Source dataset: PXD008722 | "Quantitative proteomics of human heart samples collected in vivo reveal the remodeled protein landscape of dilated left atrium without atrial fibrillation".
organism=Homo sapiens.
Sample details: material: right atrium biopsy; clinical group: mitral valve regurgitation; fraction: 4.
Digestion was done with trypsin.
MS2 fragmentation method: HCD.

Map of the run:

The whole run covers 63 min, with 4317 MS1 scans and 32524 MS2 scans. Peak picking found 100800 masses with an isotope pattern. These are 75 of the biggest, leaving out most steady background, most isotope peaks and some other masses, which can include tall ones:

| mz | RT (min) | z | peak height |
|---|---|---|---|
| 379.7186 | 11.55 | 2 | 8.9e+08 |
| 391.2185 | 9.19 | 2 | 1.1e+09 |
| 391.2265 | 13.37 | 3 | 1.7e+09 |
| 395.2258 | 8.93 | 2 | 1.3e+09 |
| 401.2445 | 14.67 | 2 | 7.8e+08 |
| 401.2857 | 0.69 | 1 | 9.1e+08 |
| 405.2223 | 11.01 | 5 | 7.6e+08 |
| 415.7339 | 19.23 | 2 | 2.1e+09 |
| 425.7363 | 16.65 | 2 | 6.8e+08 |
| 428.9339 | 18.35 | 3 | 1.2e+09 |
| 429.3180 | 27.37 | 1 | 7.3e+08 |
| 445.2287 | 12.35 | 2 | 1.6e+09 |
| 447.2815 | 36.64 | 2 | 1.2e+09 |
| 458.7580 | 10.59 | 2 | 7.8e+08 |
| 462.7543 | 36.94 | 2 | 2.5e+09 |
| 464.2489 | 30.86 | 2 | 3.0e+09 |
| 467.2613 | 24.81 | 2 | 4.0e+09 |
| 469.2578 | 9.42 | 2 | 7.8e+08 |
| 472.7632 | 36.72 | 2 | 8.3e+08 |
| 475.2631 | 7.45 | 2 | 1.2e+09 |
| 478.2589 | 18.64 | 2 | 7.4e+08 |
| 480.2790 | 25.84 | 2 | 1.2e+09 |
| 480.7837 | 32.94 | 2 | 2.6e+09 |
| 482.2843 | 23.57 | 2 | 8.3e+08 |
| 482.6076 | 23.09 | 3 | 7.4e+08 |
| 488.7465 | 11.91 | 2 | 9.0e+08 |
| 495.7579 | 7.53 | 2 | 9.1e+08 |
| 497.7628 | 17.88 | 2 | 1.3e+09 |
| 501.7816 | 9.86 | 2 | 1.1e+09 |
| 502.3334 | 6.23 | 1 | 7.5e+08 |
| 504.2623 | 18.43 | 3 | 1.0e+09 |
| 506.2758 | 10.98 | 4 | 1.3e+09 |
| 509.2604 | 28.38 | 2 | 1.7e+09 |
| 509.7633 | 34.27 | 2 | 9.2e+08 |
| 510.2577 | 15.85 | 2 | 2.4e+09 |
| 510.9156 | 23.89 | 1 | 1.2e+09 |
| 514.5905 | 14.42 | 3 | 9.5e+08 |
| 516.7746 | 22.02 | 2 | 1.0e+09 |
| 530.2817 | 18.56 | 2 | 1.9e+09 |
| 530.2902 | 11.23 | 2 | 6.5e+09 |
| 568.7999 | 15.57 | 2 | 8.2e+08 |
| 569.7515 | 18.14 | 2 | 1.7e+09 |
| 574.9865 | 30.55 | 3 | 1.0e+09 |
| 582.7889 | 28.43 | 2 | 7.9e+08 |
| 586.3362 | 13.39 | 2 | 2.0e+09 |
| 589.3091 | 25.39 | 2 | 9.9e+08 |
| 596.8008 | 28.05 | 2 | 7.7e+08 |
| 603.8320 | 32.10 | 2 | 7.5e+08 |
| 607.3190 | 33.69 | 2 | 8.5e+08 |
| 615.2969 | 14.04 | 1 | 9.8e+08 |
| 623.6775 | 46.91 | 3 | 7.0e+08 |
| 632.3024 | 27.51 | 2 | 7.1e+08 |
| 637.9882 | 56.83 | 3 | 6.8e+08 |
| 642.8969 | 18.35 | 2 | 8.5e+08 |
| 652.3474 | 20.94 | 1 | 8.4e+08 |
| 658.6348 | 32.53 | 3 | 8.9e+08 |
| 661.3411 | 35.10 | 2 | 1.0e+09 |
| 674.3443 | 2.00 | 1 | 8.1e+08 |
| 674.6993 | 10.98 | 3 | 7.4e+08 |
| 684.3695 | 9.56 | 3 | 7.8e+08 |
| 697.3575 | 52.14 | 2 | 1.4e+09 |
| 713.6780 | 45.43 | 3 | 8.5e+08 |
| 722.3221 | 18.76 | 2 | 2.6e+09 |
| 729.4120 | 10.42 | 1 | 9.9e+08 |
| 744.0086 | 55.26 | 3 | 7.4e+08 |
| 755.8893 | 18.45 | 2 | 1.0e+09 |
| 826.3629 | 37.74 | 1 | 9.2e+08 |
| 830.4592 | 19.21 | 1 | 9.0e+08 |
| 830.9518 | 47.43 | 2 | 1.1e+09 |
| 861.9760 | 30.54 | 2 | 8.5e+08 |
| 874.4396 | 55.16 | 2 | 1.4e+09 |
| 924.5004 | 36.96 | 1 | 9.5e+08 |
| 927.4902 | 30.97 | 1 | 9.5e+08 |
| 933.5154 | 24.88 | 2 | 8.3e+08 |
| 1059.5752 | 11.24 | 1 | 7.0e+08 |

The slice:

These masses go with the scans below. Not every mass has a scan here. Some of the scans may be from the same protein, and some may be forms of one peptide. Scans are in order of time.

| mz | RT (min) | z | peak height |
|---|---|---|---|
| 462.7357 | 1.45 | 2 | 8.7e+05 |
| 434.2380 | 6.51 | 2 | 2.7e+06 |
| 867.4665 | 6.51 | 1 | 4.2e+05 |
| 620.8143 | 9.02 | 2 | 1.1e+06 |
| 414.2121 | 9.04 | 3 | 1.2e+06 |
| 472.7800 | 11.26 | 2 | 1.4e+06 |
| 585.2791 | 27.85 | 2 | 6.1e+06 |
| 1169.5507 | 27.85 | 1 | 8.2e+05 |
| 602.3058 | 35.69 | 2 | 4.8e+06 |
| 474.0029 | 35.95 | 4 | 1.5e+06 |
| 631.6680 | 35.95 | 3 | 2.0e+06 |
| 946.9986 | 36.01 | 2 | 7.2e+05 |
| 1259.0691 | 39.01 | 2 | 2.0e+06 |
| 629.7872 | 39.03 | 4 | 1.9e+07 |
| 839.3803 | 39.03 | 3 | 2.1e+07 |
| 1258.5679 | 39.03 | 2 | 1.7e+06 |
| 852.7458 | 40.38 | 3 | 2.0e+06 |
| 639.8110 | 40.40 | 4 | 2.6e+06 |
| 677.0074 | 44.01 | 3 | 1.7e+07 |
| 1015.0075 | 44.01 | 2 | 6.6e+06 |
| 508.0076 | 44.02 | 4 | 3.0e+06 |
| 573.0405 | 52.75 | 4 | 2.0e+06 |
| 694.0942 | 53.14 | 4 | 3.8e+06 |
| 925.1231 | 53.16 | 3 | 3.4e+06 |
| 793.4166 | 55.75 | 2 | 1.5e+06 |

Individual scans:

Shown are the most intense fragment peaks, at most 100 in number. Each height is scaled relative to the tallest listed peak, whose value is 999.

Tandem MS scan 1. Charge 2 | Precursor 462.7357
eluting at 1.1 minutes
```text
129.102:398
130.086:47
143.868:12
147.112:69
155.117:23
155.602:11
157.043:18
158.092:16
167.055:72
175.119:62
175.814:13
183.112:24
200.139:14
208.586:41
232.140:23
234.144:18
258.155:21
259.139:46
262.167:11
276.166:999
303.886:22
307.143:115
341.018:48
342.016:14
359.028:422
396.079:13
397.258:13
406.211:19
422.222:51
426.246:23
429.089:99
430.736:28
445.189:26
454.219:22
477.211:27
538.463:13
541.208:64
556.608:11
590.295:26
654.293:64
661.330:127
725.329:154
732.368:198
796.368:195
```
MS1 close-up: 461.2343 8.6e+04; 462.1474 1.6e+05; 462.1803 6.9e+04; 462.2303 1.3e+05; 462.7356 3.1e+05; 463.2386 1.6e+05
Candidate: KAALSM(ox)C(cam)K [99%]
Identified fragments:
y1-H2O: 129.102
y1-NH3: 130.086
y1: 147.112
b2-NH3: 183.112
b2: 200.139
y2: 307.143
prec-CH4SO 2+: 430.736
prec-NH3 2+: 454.219
y4-CH4SO: 477.211
y4: 541.208
y5-CH4SO: 590.295
y5: 654.293
y6-CH4SO: 661.330
y6: 725.329
y7-CH4SO: 732.368
y7: 796.368

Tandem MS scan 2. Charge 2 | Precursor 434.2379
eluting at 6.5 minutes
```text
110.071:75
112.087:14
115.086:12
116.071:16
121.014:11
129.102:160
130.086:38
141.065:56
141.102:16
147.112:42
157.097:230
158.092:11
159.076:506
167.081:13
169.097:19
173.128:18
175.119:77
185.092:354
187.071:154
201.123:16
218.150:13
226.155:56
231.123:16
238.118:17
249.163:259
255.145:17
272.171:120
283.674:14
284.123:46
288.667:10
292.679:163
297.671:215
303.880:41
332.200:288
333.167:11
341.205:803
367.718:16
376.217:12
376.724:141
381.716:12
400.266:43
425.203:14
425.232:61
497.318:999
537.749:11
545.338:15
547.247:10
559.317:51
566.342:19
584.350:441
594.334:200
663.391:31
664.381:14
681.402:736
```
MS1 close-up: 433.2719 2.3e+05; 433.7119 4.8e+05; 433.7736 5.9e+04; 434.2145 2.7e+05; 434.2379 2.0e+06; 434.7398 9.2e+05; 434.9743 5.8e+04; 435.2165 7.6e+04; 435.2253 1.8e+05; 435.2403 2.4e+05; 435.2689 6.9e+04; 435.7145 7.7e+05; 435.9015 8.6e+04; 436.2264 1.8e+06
Candidate: DAPSPKPR [99%]
Identified fragments:
immonium R-NH3: 112.087
internal AP-CO: 141.102
internal PS-CO: 157.097
y1-NH3: 158.092
a2: 159.076
internal PS-H2O: 167.081
internal AP: 169.097
y1: 175.119
internal PS: 185.092
b2: 187.071
internal PK: 226.155
y4 2+: 249.163
y2-NH3: 255.145
y2: 272.171
y5-H2O 2+: 283.674
b3: 284.123
y5 2+: 292.679
y6-H2O 2+: 332.200
y6 2+: 341.205
y7-H2O 2+: 367.718
y7 2+: 376.724
y3: 400.266
prec-H2O 2+: 425.232
y4: 497.318
y5-H2O: 566.342
y5: 584.350
y6-H2O: 663.391
y6-NH3: 664.381
y6: 681.402

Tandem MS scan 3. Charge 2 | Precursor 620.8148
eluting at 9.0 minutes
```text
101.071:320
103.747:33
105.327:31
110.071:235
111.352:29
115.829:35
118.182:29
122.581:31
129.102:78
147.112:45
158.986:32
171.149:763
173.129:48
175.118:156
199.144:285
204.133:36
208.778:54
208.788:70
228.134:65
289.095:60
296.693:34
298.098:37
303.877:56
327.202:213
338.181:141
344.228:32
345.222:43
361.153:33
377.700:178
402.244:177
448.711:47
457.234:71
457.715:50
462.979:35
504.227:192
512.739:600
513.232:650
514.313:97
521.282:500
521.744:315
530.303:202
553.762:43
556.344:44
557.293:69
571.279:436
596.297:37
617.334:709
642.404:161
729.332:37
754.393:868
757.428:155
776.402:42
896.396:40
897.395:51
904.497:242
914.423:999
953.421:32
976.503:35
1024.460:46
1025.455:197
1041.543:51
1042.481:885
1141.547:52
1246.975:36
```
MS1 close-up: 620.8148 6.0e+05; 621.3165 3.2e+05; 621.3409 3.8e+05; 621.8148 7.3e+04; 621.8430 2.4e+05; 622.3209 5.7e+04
Candidate: VVQC(cam)HSQGGLR [99%]
Identified fragments:
immonium Q: 101.071
immonium H: 110.071
a2: 171.149
y1: 175.118
b2: 199.144
internal VQ: 228.134
internal QC(cam): 289.095
internal C(cam)H: 298.098
b3: 327.202
y3: 345.222
y7 2+: 377.700
y4: 402.244
y8 2+: 457.715
y9-H2O 2+: 512.739
y9-NH3 2+: 513.232
y9 2+: 521.744
y5: 530.303
y10 2+: 571.279
y6: 617.334
y7: 754.393
b8: 896.396
y8-NH3: 897.395
y8: 914.423
b9: 953.421
y9-NH3: 1025.455
y9: 1042.481
y10: 1141.547

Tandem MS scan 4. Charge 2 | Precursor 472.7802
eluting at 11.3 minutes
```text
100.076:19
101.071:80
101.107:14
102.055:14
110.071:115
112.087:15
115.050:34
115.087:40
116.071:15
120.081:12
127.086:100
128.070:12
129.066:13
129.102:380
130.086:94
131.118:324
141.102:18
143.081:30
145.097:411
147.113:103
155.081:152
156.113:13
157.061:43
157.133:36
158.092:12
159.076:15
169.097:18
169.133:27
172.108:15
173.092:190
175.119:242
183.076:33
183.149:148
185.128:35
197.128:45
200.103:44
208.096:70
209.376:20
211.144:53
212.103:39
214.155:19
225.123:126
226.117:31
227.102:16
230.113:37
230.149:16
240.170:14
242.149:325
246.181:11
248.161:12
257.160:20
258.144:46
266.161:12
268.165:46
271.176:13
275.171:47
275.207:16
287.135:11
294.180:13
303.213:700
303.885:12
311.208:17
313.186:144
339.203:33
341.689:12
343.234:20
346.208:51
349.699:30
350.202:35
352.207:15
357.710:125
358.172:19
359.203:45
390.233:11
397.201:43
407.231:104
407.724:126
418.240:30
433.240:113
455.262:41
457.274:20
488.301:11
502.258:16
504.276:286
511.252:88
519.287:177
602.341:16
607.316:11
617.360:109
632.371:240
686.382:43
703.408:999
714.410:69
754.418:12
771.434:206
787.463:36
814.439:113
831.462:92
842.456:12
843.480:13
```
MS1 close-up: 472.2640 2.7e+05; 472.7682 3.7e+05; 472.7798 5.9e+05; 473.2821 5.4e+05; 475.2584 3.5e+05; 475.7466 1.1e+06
Candidate: LQAITDKR [99%]
Identified fragments:
immonium Q: 101.071
immonium K: 101.107
immonium R-NH3: 112.087
internal AI-CO: 157.133
y1-NH3: 158.092
internal QA-CO: 172.108
y1: 175.119
internal AI: 185.128
internal QA: 200.103
a2: 214.155
b2-NH3: 225.123
b2: 242.149
y2: 303.213
b3: 313.186
y6 2+: 352.207
y7-H2O 2+: 407.231
y7-NH3 2+: 407.724
y3: 418.240
y4-NH3: 502.258
y4: 519.287
y5: 632.371
y6-NH3: 686.382
y6: 703.408
y7-NH3: 814.439
y7: 831.462

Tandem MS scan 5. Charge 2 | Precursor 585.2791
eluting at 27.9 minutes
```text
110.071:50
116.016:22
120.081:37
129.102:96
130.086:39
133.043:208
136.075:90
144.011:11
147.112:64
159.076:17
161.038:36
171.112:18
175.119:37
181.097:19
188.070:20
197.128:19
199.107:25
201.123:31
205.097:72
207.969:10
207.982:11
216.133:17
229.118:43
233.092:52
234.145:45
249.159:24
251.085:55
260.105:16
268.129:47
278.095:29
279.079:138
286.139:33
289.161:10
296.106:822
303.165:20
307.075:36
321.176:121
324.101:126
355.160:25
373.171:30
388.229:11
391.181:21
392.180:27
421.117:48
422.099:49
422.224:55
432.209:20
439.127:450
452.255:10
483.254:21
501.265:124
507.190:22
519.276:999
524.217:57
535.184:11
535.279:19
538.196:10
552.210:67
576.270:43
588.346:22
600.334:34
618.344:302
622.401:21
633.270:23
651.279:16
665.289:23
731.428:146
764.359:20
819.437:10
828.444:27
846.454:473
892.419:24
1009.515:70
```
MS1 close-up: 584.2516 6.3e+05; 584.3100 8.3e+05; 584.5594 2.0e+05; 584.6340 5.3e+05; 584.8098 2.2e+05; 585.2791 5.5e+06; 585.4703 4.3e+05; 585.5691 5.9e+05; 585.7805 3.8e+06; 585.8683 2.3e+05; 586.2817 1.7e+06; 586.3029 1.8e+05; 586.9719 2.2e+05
Candidate: C(cam)YDIVPTSSK [99%]
Identified fragments:
y1-H2O: 129.102
y1-NH3: 130.086
a1: 133.043
immonium Y: 136.075
y1: 147.112
internal PT-CO: 171.112
internal PT-H2O: 181.097
internal VP: 197.128
internal PT: 199.107
internal DI-CO: 201.123
y2-H2O: 216.133
internal DI: 229.118
y2: 234.145
internal PTS-H2O: 268.129
internal PTS: 286.139
a2: 296.106
y3-H2O: 303.165
y3: 321.176
b2: 324.101
internal PTSS: 373.171
internal YDI: 392.180
b3-H2O: 421.117
y4: 422.224
b3: 439.127
y5-H2O: 501.265
y5: 519.276
a4: 524.217
b4: 552.210
prec-H2O 2+: 576.270
y6-H2O: 600.334
y6: 618.344
b5-H2O: 633.270
b5: 651.279
y7: 731.428
y8-H2O: 828.444
y8: 846.454
y9: 1009.515

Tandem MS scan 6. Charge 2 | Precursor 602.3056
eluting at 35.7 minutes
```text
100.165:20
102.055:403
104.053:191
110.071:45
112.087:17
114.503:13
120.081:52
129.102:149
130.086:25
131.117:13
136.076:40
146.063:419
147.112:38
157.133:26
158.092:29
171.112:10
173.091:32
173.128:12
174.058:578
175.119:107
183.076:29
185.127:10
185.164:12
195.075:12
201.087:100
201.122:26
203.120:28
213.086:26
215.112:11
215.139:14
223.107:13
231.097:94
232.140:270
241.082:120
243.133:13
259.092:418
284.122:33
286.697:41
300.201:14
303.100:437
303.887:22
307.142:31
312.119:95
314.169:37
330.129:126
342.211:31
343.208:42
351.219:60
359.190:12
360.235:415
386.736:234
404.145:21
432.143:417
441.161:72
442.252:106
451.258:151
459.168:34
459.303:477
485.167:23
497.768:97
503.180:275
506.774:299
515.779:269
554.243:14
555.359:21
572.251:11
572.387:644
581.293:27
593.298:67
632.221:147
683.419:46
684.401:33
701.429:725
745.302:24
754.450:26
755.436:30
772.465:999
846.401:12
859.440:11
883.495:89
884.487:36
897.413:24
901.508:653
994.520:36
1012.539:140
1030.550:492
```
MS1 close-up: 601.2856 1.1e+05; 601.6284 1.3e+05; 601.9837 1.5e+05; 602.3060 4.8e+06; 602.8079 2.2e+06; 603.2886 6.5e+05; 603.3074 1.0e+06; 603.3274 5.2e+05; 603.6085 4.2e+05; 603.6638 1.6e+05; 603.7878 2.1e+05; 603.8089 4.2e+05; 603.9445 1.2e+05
Candidate: (ac)-MEEAELVKGR [99%]
Identified fragments:
immonium E: 102.055
immonium M: 104.053
immonium R-NH3: 112.087
a1: 146.063
y1-NH3: 158.092
internal EA-CO: 173.091
b1: 174.058
y1: 175.119
internal EA-H2O: 183.076
internal EA: 201.087
y2-NH3: 215.112
internal EL-CO: 215.139
internal EE-CO: 231.097
y2: 232.140
internal EE-H2O: 241.082
internal EL: 243.133
internal EE: 259.092
y5 2+: 286.697
b2: 303.100
internal EEA-H2O: 312.119
internal AEL: 314.169
internal EEA: 330.129
y6-H2O 2+: 342.211
y3-NH3: 343.208
y6 2+: 351.219
y3: 360.235
y7 2+: 386.736
a3: 404.145
b3: 432.143
y8-H2O 2+: 442.252
y8 2+: 451.258
internal EEAE: 459.168
y4: 459.303
b4-H2O: 485.167
b4: 503.180
y9-H2O 2+: 506.774
y9 2+: 515.779
y5-NH3: 555.359
y5: 572.387
prec-H2O 2+: 593.298
b5: 632.221
y6-H2O: 683.419
y6-NH3: 684.401
y6: 701.429
b6: 745.302
y7-H2O: 754.450
y7-NH3: 755.436
y7: 772.465
y8-H2O: 883.495
y8-NH3: 884.487
y8: 901.508
y9-H2O: 1012.539
y9: 1030.550

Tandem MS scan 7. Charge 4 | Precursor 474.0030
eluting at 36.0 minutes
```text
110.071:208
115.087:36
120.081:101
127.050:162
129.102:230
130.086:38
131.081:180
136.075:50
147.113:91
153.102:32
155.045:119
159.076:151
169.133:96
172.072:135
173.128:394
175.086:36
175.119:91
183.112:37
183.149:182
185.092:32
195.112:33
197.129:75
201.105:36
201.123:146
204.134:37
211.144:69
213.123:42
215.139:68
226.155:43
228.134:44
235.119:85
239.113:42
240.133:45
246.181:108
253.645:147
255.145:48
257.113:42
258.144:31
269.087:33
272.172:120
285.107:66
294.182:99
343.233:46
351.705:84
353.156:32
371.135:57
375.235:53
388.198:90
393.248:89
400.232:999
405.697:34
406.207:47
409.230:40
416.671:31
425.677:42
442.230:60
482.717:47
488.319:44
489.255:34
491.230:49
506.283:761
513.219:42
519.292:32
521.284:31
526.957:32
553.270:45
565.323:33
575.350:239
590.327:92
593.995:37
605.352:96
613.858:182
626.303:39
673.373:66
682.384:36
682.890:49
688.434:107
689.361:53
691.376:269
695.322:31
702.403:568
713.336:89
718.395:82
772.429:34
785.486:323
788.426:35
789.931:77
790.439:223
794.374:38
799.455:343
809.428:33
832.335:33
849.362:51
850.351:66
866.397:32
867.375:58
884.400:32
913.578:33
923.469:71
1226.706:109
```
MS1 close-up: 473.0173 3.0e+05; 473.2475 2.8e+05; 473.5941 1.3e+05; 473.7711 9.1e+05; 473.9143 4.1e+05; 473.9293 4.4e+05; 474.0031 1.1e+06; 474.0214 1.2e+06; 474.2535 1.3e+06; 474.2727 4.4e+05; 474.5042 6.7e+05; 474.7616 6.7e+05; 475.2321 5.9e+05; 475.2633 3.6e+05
Candidate: GNNFNHISPIPPVPHPR [99%]
Identified fragments:
immonium H: 110.071
immonium F: 120.081
b2-NH3: 155.045
internal PV-CO: 169.133
b2: 172.072
internal IS-CO: 173.128
y1: 175.119
internal IS-H2O: 183.112
internal PI-CO: 183.149
internal SP: 185.092
internal PP: 195.112
internal PV: 197.129
internal IS: 201.123
internal PI: 211.144
internal PH: 235.119
y4 2+: 253.645
y2-NH3: 255.145
b3-NH3: 269.087
y2: 272.172
internal PPV: 294.182
y6 2+: 351.705
y7 2+: 400.232
y3: 409.230
b9-NH3 2+: 482.717
y4-NH3: 489.255
b9 2+: 491.230
y4: 506.283
internal NFNH: 513.219
y5: 605.352
y6: 702.403
y7: 799.455
b8-H2O: 866.397
b8-NH3: 867.375
b8: 884.400

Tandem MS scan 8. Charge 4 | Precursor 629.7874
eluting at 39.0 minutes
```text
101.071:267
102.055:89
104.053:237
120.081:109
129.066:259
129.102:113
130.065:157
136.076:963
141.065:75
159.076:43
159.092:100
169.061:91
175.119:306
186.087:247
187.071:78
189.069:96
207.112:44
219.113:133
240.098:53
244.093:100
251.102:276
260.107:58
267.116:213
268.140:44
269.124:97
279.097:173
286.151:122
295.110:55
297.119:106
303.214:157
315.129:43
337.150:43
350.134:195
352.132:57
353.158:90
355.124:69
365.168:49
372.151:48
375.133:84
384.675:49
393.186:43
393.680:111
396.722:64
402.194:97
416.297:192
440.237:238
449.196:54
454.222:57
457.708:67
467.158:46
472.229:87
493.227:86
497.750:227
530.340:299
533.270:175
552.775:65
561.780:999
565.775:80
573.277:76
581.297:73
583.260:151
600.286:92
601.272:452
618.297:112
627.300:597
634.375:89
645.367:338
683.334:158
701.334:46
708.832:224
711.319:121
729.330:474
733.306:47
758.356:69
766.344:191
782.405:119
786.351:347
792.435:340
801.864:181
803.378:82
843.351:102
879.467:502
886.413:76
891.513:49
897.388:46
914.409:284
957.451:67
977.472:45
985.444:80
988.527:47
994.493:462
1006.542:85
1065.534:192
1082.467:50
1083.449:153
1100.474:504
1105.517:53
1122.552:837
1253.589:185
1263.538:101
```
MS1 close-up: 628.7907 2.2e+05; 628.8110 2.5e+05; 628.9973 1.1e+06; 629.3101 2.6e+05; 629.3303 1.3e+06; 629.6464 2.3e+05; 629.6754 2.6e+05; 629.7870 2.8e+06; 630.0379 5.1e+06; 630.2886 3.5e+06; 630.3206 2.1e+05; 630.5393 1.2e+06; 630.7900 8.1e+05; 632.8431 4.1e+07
Candidate: ERWEQGQADYMGADSFDNIKR [99%]
Identified fragments:
immonium Q: 101.071
a1: 102.055
immonium M: 104.053
immonium F: 120.081
internal GA: 129.066
immonium Y: 136.076
internal AD-CO: 159.076
immonium W: 159.092
y1: 175.119
internal QG: 186.087
internal AD: 187.071
internal MG: 189.069
internal GAD: 244.093
internal DY-CO: 251.102
internal MGA: 260.107
internal YM-CO: 267.116
b2-H2O: 268.140
b2-NH3: 269.124
internal DY: 279.097
b2: 286.151
internal YM: 295.110
internal EQG-H2O: 297.119
y2: 303.214
internal EQG: 315.129
internal ADY: 350.134
internal YMG: 352.132
b5 2+: 365.168
internal GQAD: 372.151
internal MGAD: 375.133
b6-H2O 2+: 384.675
b6 2+: 393.680
y6 2+: 396.722
y3: 416.297
y7 2+: 440.237
b7-NH3 2+: 449.196
b3-H2O: 454.222
b7 2+: 457.708
internal DYMG: 467.158
b3: 472.229
b8 2+: 493.227
y8 2+: 497.750
y4: 530.340
y9 2+: 533.270
y10-H2O 2+: 552.775
y10 2+: 561.780
a4: 573.277
b4-H2O: 583.260
internal RWEQ: 600.286
b4: 601.272
y11-H2O 2+: 618.297
y11 2+: 627.300
y5: 645.367
a5: 701.334
y12 2+: 708.832
b5-H2O: 711.319
b5: 729.330
a6: 758.356
y13 2+: 766.344
b6: 786.351
y6: 792.435
y14 2+: 801.864
y7: 879.467
a7: 886.413
b7-NH3: 897.388
b7: 914.409
a8: 957.451
y8-NH3: 977.472
b8: 985.444
y8: 994.493
y9: 1065.534
b9-H2O: 1082.467
b9-NH3: 1083.449
b9: 1100.474
y10-NH3: 1105.517
y10: 1122.552
y11: 1253.589
b10: 1263.538

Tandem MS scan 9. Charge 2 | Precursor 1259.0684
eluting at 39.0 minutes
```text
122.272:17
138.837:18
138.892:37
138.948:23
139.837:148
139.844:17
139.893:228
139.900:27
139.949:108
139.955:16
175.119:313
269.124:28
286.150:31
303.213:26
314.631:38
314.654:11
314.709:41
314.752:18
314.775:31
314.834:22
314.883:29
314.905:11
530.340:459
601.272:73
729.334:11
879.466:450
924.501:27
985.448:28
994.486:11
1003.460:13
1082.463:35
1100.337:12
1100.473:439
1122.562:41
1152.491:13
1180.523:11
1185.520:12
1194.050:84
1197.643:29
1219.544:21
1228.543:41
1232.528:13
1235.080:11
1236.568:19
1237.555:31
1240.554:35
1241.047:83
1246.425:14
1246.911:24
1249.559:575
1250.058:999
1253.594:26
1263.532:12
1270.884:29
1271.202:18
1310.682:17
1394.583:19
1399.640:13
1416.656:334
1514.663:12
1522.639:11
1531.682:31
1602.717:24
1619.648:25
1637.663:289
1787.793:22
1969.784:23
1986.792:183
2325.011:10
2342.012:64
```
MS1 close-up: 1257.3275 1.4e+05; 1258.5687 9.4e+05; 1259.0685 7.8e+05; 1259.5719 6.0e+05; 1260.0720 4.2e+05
Candidate: ERWEQGQADYMGADSFDNIKR isolated at M+1 [99%]
Identified fragments:
y1: 175.119
b2-NH3: 269.124
b2: 286.150
y2: 303.213
y4: 530.340
b4: 601.272
b5: 729.334
y7: 879.466
b8: 985.448
y8: 994.486
b9-H2O: 1082.463
b9: 1100.473
y10: 1122.562
y20-NH3 2+: 1185.520
y20 2+: 1194.050
y11-NH3: 1236.568
prec-H2O 2+: 1249.559
prec-NH3 2+: 1250.058
y11: 1253.594
b10: 1263.532
b11: 1394.583
y12-NH3: 1399.640
y12: 1416.656
y13-NH3: 1514.663
b13: 1522.639
y13: 1531.682
y14: 1602.717
b14-H2O: 1619.648
b14: 1637.663
y16: 1787.793
b17: 1986.792
b20: 2342.012

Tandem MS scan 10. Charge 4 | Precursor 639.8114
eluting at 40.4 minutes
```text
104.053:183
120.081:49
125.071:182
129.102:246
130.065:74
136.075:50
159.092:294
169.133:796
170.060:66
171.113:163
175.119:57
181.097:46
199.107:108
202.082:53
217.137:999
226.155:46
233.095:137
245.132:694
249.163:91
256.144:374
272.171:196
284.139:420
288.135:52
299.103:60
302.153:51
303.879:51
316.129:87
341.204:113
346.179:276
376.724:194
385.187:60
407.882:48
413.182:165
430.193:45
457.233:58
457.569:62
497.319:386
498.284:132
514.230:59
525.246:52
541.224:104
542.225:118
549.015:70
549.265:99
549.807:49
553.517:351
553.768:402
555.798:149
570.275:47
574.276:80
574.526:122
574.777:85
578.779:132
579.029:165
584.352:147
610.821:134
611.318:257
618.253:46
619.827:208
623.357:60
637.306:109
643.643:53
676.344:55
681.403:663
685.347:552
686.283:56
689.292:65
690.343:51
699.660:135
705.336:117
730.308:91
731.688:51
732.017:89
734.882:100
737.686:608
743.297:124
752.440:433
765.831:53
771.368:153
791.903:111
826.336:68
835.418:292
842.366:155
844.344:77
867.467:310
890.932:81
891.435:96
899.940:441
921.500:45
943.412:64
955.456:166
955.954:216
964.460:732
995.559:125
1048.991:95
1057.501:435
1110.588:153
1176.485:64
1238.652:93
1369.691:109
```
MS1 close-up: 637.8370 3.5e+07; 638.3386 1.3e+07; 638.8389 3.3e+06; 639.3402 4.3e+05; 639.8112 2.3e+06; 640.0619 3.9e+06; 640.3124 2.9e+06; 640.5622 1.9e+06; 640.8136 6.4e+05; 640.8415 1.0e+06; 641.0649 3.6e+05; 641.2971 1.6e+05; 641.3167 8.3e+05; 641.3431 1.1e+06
Against scan 2, the neutral mass is about 1688.76 Da heavier. Recurring here: scan 2's y1, y2, y4, y4 2+, y5, y6, y6 2+ and y7 2+.
Candidate: LMTPWEESNVMQDKDAPSPKPR [99%]
Identified fragments:
immonium M: 104.053
immonium W: 159.092
internal TP-CO: 171.113
y1: 175.119
internal TP-H2O: 181.097
internal TP: 199.107
internal SN: 202.082
a2: 217.137
internal PK: 226.155
internal MT: 233.095
b2: 245.132
y4 2+: 249.163
internal PW-CO: 256.144
y2: 272.171
internal PW: 284.139
internal WE-CO: 288.135
internal WE: 316.129
y6 2+: 341.204
b3: 346.179
y7 2+: 376.724
internal TPW: 385.187
internal PWE: 413.182
internal ESNV: 430.193
y12 3+: 457.233
y12 3+ 13C: 457.569
y4: 497.319
y9 2+: 498.284
internal TPWE: 514.230
internal PWEE: 542.225
y19 4+: 553.517
y19 4+ 13C: 553.768
y10 2+: 555.798
y20 4+: 578.779
y20 4+ 13C: 579.029
y5: 584.352
y11-H2O 2+: 610.821
y11-NH3 2+: 611.318
y11 2+: 619.827
y12-H2O 2+: 676.344
y6: 681.403
y12 2+: 685.347
y18 3+: 705.336
y13 2+: 734.882
y19 3+: 737.686
internal PWEESN: 743.297
y7: 752.440
y20 3+: 771.368
y14 2+: 791.903
y15 2+: 835.418
y8: 867.467
y16-H2O 2+: 890.932
y16-NH3 2+: 891.435
y16 2+: 899.940
y17-H2O 2+: 955.456
y17-NH3 2+: 955.954
y17 2+: 964.460
y9: 995.559
y18-NH3 2+: 1048.991
y18 2+: 1057.501
y10: 1110.588
y11: 1238.652
y12: 1369.691

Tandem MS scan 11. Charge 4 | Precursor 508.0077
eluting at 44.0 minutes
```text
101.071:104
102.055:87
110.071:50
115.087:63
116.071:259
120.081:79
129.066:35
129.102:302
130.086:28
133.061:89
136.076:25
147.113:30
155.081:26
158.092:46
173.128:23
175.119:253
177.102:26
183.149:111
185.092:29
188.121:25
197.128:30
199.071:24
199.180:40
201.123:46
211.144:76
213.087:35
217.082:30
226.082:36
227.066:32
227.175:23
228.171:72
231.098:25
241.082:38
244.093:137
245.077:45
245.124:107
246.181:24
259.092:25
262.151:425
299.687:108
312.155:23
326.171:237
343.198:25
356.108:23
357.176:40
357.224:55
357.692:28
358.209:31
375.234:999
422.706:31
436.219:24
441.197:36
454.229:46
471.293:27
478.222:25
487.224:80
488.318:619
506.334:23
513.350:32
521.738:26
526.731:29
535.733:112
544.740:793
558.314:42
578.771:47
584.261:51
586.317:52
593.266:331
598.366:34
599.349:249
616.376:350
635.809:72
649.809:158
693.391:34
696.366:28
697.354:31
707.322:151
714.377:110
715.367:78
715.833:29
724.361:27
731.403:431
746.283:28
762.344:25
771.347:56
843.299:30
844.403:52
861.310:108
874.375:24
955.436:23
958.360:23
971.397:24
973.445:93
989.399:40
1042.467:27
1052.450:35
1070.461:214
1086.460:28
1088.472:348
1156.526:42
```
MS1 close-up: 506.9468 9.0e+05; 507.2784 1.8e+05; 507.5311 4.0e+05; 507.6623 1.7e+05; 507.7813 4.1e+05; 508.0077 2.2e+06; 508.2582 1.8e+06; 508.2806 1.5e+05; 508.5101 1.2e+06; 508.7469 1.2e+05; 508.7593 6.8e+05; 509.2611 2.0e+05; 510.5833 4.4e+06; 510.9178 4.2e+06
Candidate: VKKDDEEEDPLDQLISR [95%]
Identified fragments:
immonium Q: 101.071
immonium E: 102.055
y1-NH3: 158.092
internal IS-CO: 173.128
y1: 175.119
internal DP-CO: 185.092
y3 2+: 188.121
internal LI-CO: 199.180
internal IS: 201.123
b2-NH3: 211.144
internal DP: 213.087
internal DE-CO: 217.082
internal DE-H2O: 227.066
internal LI: 227.175
b2: 228.171
internal EE-CO: 231.098
internal EE-H2O: 241.082
internal DQ: 244.093
internal DE: 245.077
y2-NH3: 245.124
internal EE: 259.092
y2: 262.151
y5-H2O 2+: 299.687
internal DPL: 326.171
internal LDQ: 357.176
y3-H2O: 357.224
y6-NH3 2+: 357.692
y3-NH3: 358.209
y3: 375.234
b7 2+: 422.706
internal DPLD: 441.197
internal PLDQ: 454.229
b4: 471.293
b8-H2O 2+: 478.222
b8 2+: 487.224
y4: 488.318
b9-H2O 2+: 535.733
b9 2+: 544.740
b10-H2O 2+: 584.261
b5: 586.317
b10 2+: 593.266
y5-H2O: 598.366
y5-NH3: 599.349
y5: 616.376
b11 2+: 649.809
b6-H2O: 697.354
b12 2+: 707.322
y6-NH3: 714.377
b6: 715.367
y6: 731.403
b13-H2O 2+: 762.344
b13 2+: 771.347
b7: 844.403
b8-H2O: 955.436
b8: 973.445
b9-H2O: 1070.461
b9: 1088.472

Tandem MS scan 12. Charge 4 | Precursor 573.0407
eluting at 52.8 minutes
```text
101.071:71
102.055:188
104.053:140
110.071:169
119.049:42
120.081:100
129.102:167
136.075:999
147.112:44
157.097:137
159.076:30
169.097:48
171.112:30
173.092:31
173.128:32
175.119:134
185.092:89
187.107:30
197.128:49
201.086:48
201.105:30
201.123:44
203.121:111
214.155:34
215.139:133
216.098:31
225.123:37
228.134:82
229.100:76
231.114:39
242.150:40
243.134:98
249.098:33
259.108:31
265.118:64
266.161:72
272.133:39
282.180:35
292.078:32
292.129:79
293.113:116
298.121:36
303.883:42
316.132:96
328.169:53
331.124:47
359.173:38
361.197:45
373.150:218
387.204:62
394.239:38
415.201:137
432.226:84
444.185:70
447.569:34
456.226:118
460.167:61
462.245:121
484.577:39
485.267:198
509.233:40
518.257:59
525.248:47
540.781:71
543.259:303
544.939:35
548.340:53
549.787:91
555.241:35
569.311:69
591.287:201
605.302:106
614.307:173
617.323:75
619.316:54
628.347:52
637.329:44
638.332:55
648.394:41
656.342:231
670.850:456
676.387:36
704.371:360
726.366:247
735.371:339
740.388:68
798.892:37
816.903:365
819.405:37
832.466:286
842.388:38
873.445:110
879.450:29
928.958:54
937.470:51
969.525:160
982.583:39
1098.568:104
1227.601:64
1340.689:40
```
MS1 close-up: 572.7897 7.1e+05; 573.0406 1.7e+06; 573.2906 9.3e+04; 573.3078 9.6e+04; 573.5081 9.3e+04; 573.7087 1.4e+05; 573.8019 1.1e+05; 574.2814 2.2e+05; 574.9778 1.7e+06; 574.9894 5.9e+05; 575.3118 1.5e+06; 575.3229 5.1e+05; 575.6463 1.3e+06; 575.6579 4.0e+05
Candidate: SPMVQIYELEEHKIETWR isolated at M+1 [98%]
Identified fragments:
immonium Q: 101.071
immonium E: 102.055
immonium M: 104.053
immonium H: 110.071
immonium Y: 136.075
a2: 157.097
y1: 175.119
b2: 185.092
internal PM-CO: 201.105
internal MV-CO: 203.121
internal QI-CO: 214.155
internal EL-CO: 215.139
internal EL-H2O: 225.123
internal VQ: 228.134
internal PM: 229.100
internal MV: 231.114
internal QI: 242.150
internal EL: 243.134
internal YE-CO: 265.118
internal HK: 266.161
internal YE: 293.113
b3-H2O: 298.121
b3: 316.132
internal PMV: 328.169
internal MVQ: 359.173
y2: 361.197
a4: 387.204
b4: 415.201
y10 3+: 447.569
internal PMVQ: 456.226
y3: 462.245
y7 2+: 485.267
internal LEEH: 509.233
b5-H2O: 525.248
y8-H2O 2+: 540.781
b5: 543.259
y12 3+: 544.939
y8 2+: 549.787
internal PMVQI: 569.311
y4: 591.287
y9-H2O 2+: 605.302
y9 2+: 614.307
a6: 628.347
b6-H2O: 638.332
b6: 656.342
y10 2+: 670.850
y5: 704.371
y11-H2O 2+: 726.366
y11 2+: 735.371
y12 2+: 816.903
b7: 819.405
y6: 832.466
y13 2+: 873.445
y14-NH3 2+: 928.958
y14 2+: 937.470
y7: 969.525
y8: 1098.568
y9: 1227.601
y10: 1340.689

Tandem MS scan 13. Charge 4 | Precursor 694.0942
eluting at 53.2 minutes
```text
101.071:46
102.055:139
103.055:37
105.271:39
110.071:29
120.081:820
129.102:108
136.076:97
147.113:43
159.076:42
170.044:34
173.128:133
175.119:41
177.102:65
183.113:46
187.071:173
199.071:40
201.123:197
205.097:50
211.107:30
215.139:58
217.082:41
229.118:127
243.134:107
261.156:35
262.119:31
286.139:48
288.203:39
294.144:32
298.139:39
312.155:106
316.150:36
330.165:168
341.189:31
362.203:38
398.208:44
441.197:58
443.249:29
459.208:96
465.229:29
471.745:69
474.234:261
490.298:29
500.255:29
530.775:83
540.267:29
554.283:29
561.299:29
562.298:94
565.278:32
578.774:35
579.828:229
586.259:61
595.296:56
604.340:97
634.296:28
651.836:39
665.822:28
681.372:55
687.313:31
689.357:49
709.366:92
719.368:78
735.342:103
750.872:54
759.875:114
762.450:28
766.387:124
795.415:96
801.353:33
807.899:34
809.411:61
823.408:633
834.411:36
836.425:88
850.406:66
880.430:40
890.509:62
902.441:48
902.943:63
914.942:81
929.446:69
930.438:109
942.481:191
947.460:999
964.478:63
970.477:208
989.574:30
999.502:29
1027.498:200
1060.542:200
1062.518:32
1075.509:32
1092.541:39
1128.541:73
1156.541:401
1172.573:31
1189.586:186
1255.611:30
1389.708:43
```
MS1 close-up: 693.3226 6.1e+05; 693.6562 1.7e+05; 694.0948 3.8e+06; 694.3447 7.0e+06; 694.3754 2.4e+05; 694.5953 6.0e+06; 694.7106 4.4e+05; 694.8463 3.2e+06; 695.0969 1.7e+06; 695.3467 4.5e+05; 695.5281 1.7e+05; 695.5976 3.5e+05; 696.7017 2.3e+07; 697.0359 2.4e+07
Candidate: IREYFGGFGEVESIELPMDNKTNK [99%]
Identified fragments:
immonium E: 102.055
immonium F: 120.081
y1-H2O: 129.102
immonium Y: 136.076
y1: 147.113
internal GE-CO: 159.076
internal SI-CO: 173.128
internal FG-CO: 177.102
internal SI-H2O: 183.113
internal GE: 187.071
internal ES-H2O: 199.071
internal SI: 201.123
internal FG: 205.097
internal EV-H2O: 211.107
internal IE-CO: 215.139
internal ES: 217.082
internal EV: 229.118
internal IE: 243.134
y2: 261.156
internal FGG: 262.119
internal GEV: 286.139
internal VES-H2O: 298.139
internal ESI-H2O: 312.155
internal VES: 316.150
internal ESI: 330.165
y3: 362.203
internal SIEL: 443.249
internal ESIE: 459.208
y8-H2O 2+: 465.229
y8 2+: 474.234
y4: 490.298
y9 2+: 530.775
b4: 562.298
b10 2+: 578.774
y10 2+: 595.296
y5: 604.340
y11 2+: 651.836
y23 4+: 665.822
a5: 681.372
internal PMDNKT: 687.313
b5: 709.366
y6: 719.368
y13-H2O 2+: 750.872
y13 2+: 759.875
b6: 766.387
a7: 795.415
y14 2+: 809.411
b7: 823.408
y7: 850.406
y16 2+: 902.441
y16 2+ 13C: 902.943
y8-H2O: 929.446
y8-NH3: 930.438
a8: 942.481
y8: 947.460
b8: 970.477
a9: 999.502
b9: 1027.498
y9: 1060.542
a10: 1128.541
b10: 1156.541
y10: 1189.586
b11: 1255.611
y12: 1389.708

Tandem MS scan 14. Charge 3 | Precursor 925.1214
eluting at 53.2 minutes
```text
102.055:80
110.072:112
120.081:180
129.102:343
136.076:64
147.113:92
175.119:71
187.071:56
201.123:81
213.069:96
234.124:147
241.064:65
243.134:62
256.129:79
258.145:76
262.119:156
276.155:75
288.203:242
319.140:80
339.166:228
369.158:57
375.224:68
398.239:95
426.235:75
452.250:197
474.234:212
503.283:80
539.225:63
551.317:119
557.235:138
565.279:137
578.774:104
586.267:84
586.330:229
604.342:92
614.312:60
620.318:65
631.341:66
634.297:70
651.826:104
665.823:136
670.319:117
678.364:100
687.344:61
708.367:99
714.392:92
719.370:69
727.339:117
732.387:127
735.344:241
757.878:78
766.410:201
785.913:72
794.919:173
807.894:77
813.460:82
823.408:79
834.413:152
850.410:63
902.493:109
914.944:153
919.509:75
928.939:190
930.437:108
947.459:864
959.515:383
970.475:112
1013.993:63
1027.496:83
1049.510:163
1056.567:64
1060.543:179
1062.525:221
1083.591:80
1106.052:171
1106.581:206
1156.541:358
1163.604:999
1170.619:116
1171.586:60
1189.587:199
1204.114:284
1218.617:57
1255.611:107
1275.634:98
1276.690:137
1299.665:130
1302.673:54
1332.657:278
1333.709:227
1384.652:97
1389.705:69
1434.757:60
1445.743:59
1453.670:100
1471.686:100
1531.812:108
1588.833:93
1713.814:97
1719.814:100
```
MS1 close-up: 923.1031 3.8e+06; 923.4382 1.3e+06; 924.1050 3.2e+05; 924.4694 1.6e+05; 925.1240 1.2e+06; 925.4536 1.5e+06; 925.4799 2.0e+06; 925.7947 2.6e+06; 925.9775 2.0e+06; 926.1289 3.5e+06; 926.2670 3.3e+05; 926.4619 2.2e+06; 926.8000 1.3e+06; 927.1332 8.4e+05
Same neutral mass as scan 13, in a different charge state and at about the same time. Recurring here: scan 13's y5, y6, y7, y8, y8 2+, y9, y10 and y12.
Candidate: IREYFGGFGEVESIELPMDNKTNK [99%]
Identified fragments:
immonium E: 102.055
immonium F: 120.081
y1-H2O: 129.102
immonium Y: 136.076
y1: 147.113
internal FGG: 262.119
internal GGFG: 319.140
y8 2+: 474.234
b10 2+: 578.774
internal PMDNK: 586.267
y5-H2O: 586.330
y5: 604.342
y6: 719.370
b13-H2O 2+: 727.339
b7: 823.408
y7: 850.410
y8-NH3: 930.437
y8: 947.459
b8: 970.475
b9: 1027.496
y9: 1060.543
b10: 1156.541
y10-H2O: 1171.586
y10: 1189.587
b11: 1255.611
y11: 1302.673
b12: 1384.652
y12: 1389.705
b13-H2O: 1453.670
b13: 1471.686
b15: 1713.814

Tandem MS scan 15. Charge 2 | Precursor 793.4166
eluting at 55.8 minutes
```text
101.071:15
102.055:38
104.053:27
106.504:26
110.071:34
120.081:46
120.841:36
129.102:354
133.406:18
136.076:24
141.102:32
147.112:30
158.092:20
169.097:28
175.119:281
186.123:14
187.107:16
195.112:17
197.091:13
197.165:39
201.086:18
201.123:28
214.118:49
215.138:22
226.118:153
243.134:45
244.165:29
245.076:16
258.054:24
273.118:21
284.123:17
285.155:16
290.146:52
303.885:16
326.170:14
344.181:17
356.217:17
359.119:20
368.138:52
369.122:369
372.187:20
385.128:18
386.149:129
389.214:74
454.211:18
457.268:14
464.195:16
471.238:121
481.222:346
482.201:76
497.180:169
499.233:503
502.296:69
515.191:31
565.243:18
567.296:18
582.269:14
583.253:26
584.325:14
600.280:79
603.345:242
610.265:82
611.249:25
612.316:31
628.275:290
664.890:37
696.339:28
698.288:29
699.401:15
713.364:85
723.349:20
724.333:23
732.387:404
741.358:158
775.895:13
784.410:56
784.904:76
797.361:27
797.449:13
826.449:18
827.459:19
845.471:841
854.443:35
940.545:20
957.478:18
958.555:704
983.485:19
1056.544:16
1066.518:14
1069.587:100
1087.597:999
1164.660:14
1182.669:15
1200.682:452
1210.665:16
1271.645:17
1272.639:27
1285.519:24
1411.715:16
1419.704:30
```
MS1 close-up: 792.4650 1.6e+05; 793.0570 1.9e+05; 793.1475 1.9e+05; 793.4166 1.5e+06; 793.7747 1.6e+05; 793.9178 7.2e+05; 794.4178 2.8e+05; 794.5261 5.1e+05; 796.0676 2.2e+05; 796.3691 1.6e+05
Candidate: C(cam)N(-nh3)KLEILETIVDR [90%]
Identified fragments:
immonium E: 102.055
y1-NH3: 158.092
y1: 175.119
internal TI: 215.138
internal N(-nh3)K: 226.118
internal LE: 243.134
b2: 258.054
y2-NH3: 273.118
y2: 290.146
internal LET-H2O: 326.170
internal LET: 344.181
internal LEI: 356.217
b3-H2O: 368.138
b3-NH3: 369.122
y3-NH3: 372.187
b3: 386.149
y3: 389.214
internal ILET: 457.268
a4: 471.238
b4-H2O: 481.222
b4-NH3: 482.201
b4: 499.233
y4: 502.296
a5: 600.280
y5: 603.345
b5-H2O: 610.265
b5-NH3: 611.249
b5: 628.275
y11 2+: 664.890
a6: 713.364
b6-H2O: 723.349
b6-NH3: 724.333
y6: 732.387
b6: 741.358
prec-H2O 2+: 784.410
prec-NH3 2+: 784.904
a7: 826.449
y7-H2O: 827.459
y7: 845.471
b7: 854.443
y8-H2O: 940.545
y8: 958.555
b8: 983.485
b9-H2O: 1066.518
y9-H2O: 1069.587
y9: 1087.597
y10-H2O: 1182.669
y10: 1200.682
b12: 1411.715

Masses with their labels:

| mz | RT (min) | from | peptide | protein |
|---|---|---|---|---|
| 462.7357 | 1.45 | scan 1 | KAALSM(ox)C(cam)K | PTGDS |
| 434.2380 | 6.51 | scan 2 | DAPSPKPR | PALMD |
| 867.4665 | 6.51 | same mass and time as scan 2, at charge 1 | DAPSPKPR | PALMD |
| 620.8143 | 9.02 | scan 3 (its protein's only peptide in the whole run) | VVQC(cam)HSQGGLR | EXD2 (rests on one peptide) |
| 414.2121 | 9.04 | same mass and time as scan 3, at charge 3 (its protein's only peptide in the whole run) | VVQC(cam)HSQGGLR | EXD2 (rests on one peptide) |
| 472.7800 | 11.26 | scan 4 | LQAITDKR | PALMD |
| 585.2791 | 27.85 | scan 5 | C(cam)YDIVPTSSK | PRKAG2 |
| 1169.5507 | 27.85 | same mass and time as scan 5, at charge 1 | C(cam)YDIVPTSSK | PRKAG2 |
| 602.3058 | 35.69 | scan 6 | (ac)-MEEAELVKGR | PALMD |
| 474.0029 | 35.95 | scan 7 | GNNFNHISPIPPVPHPR | PALMD |
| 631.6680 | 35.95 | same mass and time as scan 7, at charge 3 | GNNFNHISPIPPVPHPR | PALMD |
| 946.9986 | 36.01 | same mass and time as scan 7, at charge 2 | GNNFNHISPIPPVPHPR | PALMD |
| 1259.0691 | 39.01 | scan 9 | ERWEQGQADYMGADSFDNIKR isolated at M+1 | GYG1 |
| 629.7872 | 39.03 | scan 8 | ERWEQGQADYMGADSFDNIKR | GYG1 |
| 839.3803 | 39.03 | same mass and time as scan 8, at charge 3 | ERWEQGQADYMGADSFDNIKR | GYG1 |
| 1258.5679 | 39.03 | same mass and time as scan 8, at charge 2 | ERWEQGQADYMGADSFDNIKR | GYG1 |
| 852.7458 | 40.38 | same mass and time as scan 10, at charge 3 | LMTPWEESNVMQDKDAPSPKPR | PALMD |
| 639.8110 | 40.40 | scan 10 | LMTPWEESNVMQDKDAPSPKPR | PALMD |
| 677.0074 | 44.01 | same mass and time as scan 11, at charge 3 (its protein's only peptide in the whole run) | VKKDDEEEDPLDQLISR | COA4 (rests on one peptide) |
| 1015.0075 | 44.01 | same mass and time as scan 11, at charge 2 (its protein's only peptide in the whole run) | VKKDDEEEDPLDQLISR | COA4 (rests on one peptide) |
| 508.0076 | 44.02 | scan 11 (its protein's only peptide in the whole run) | VKKDDEEEDPLDQLISR | COA4 (rests on one peptide) |
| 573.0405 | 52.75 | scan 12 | SPMVQIYELEEHKIETWR isolated at M+1 | PRKAG2 |
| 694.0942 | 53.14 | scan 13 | IREYFGGFGEVESIELPMDNKTNK | HNRNPD |
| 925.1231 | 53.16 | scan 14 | IREYFGGFGEVESIELPMDNKTNK | HNRNPD |
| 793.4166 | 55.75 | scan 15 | C(cam)N(-nh3)KLEILETIVDR | PRKAG2 |

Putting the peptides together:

- Scans 2, 4, 6, 7 and 10: 5 peptides of Palmdelphin (PALMD, Q9NP74). These scans cover residues 1-18, 314-330 and 347-368 of its 551 residues.
- Scans 5, 12 and 15: 3 peptides of 5'-AMP-activated protein kinase subunit gamma-2 (PRKAG2, Q9UGJ0). These scans cover residues 270-279, 333-350 and 511-523 of its 569 residues.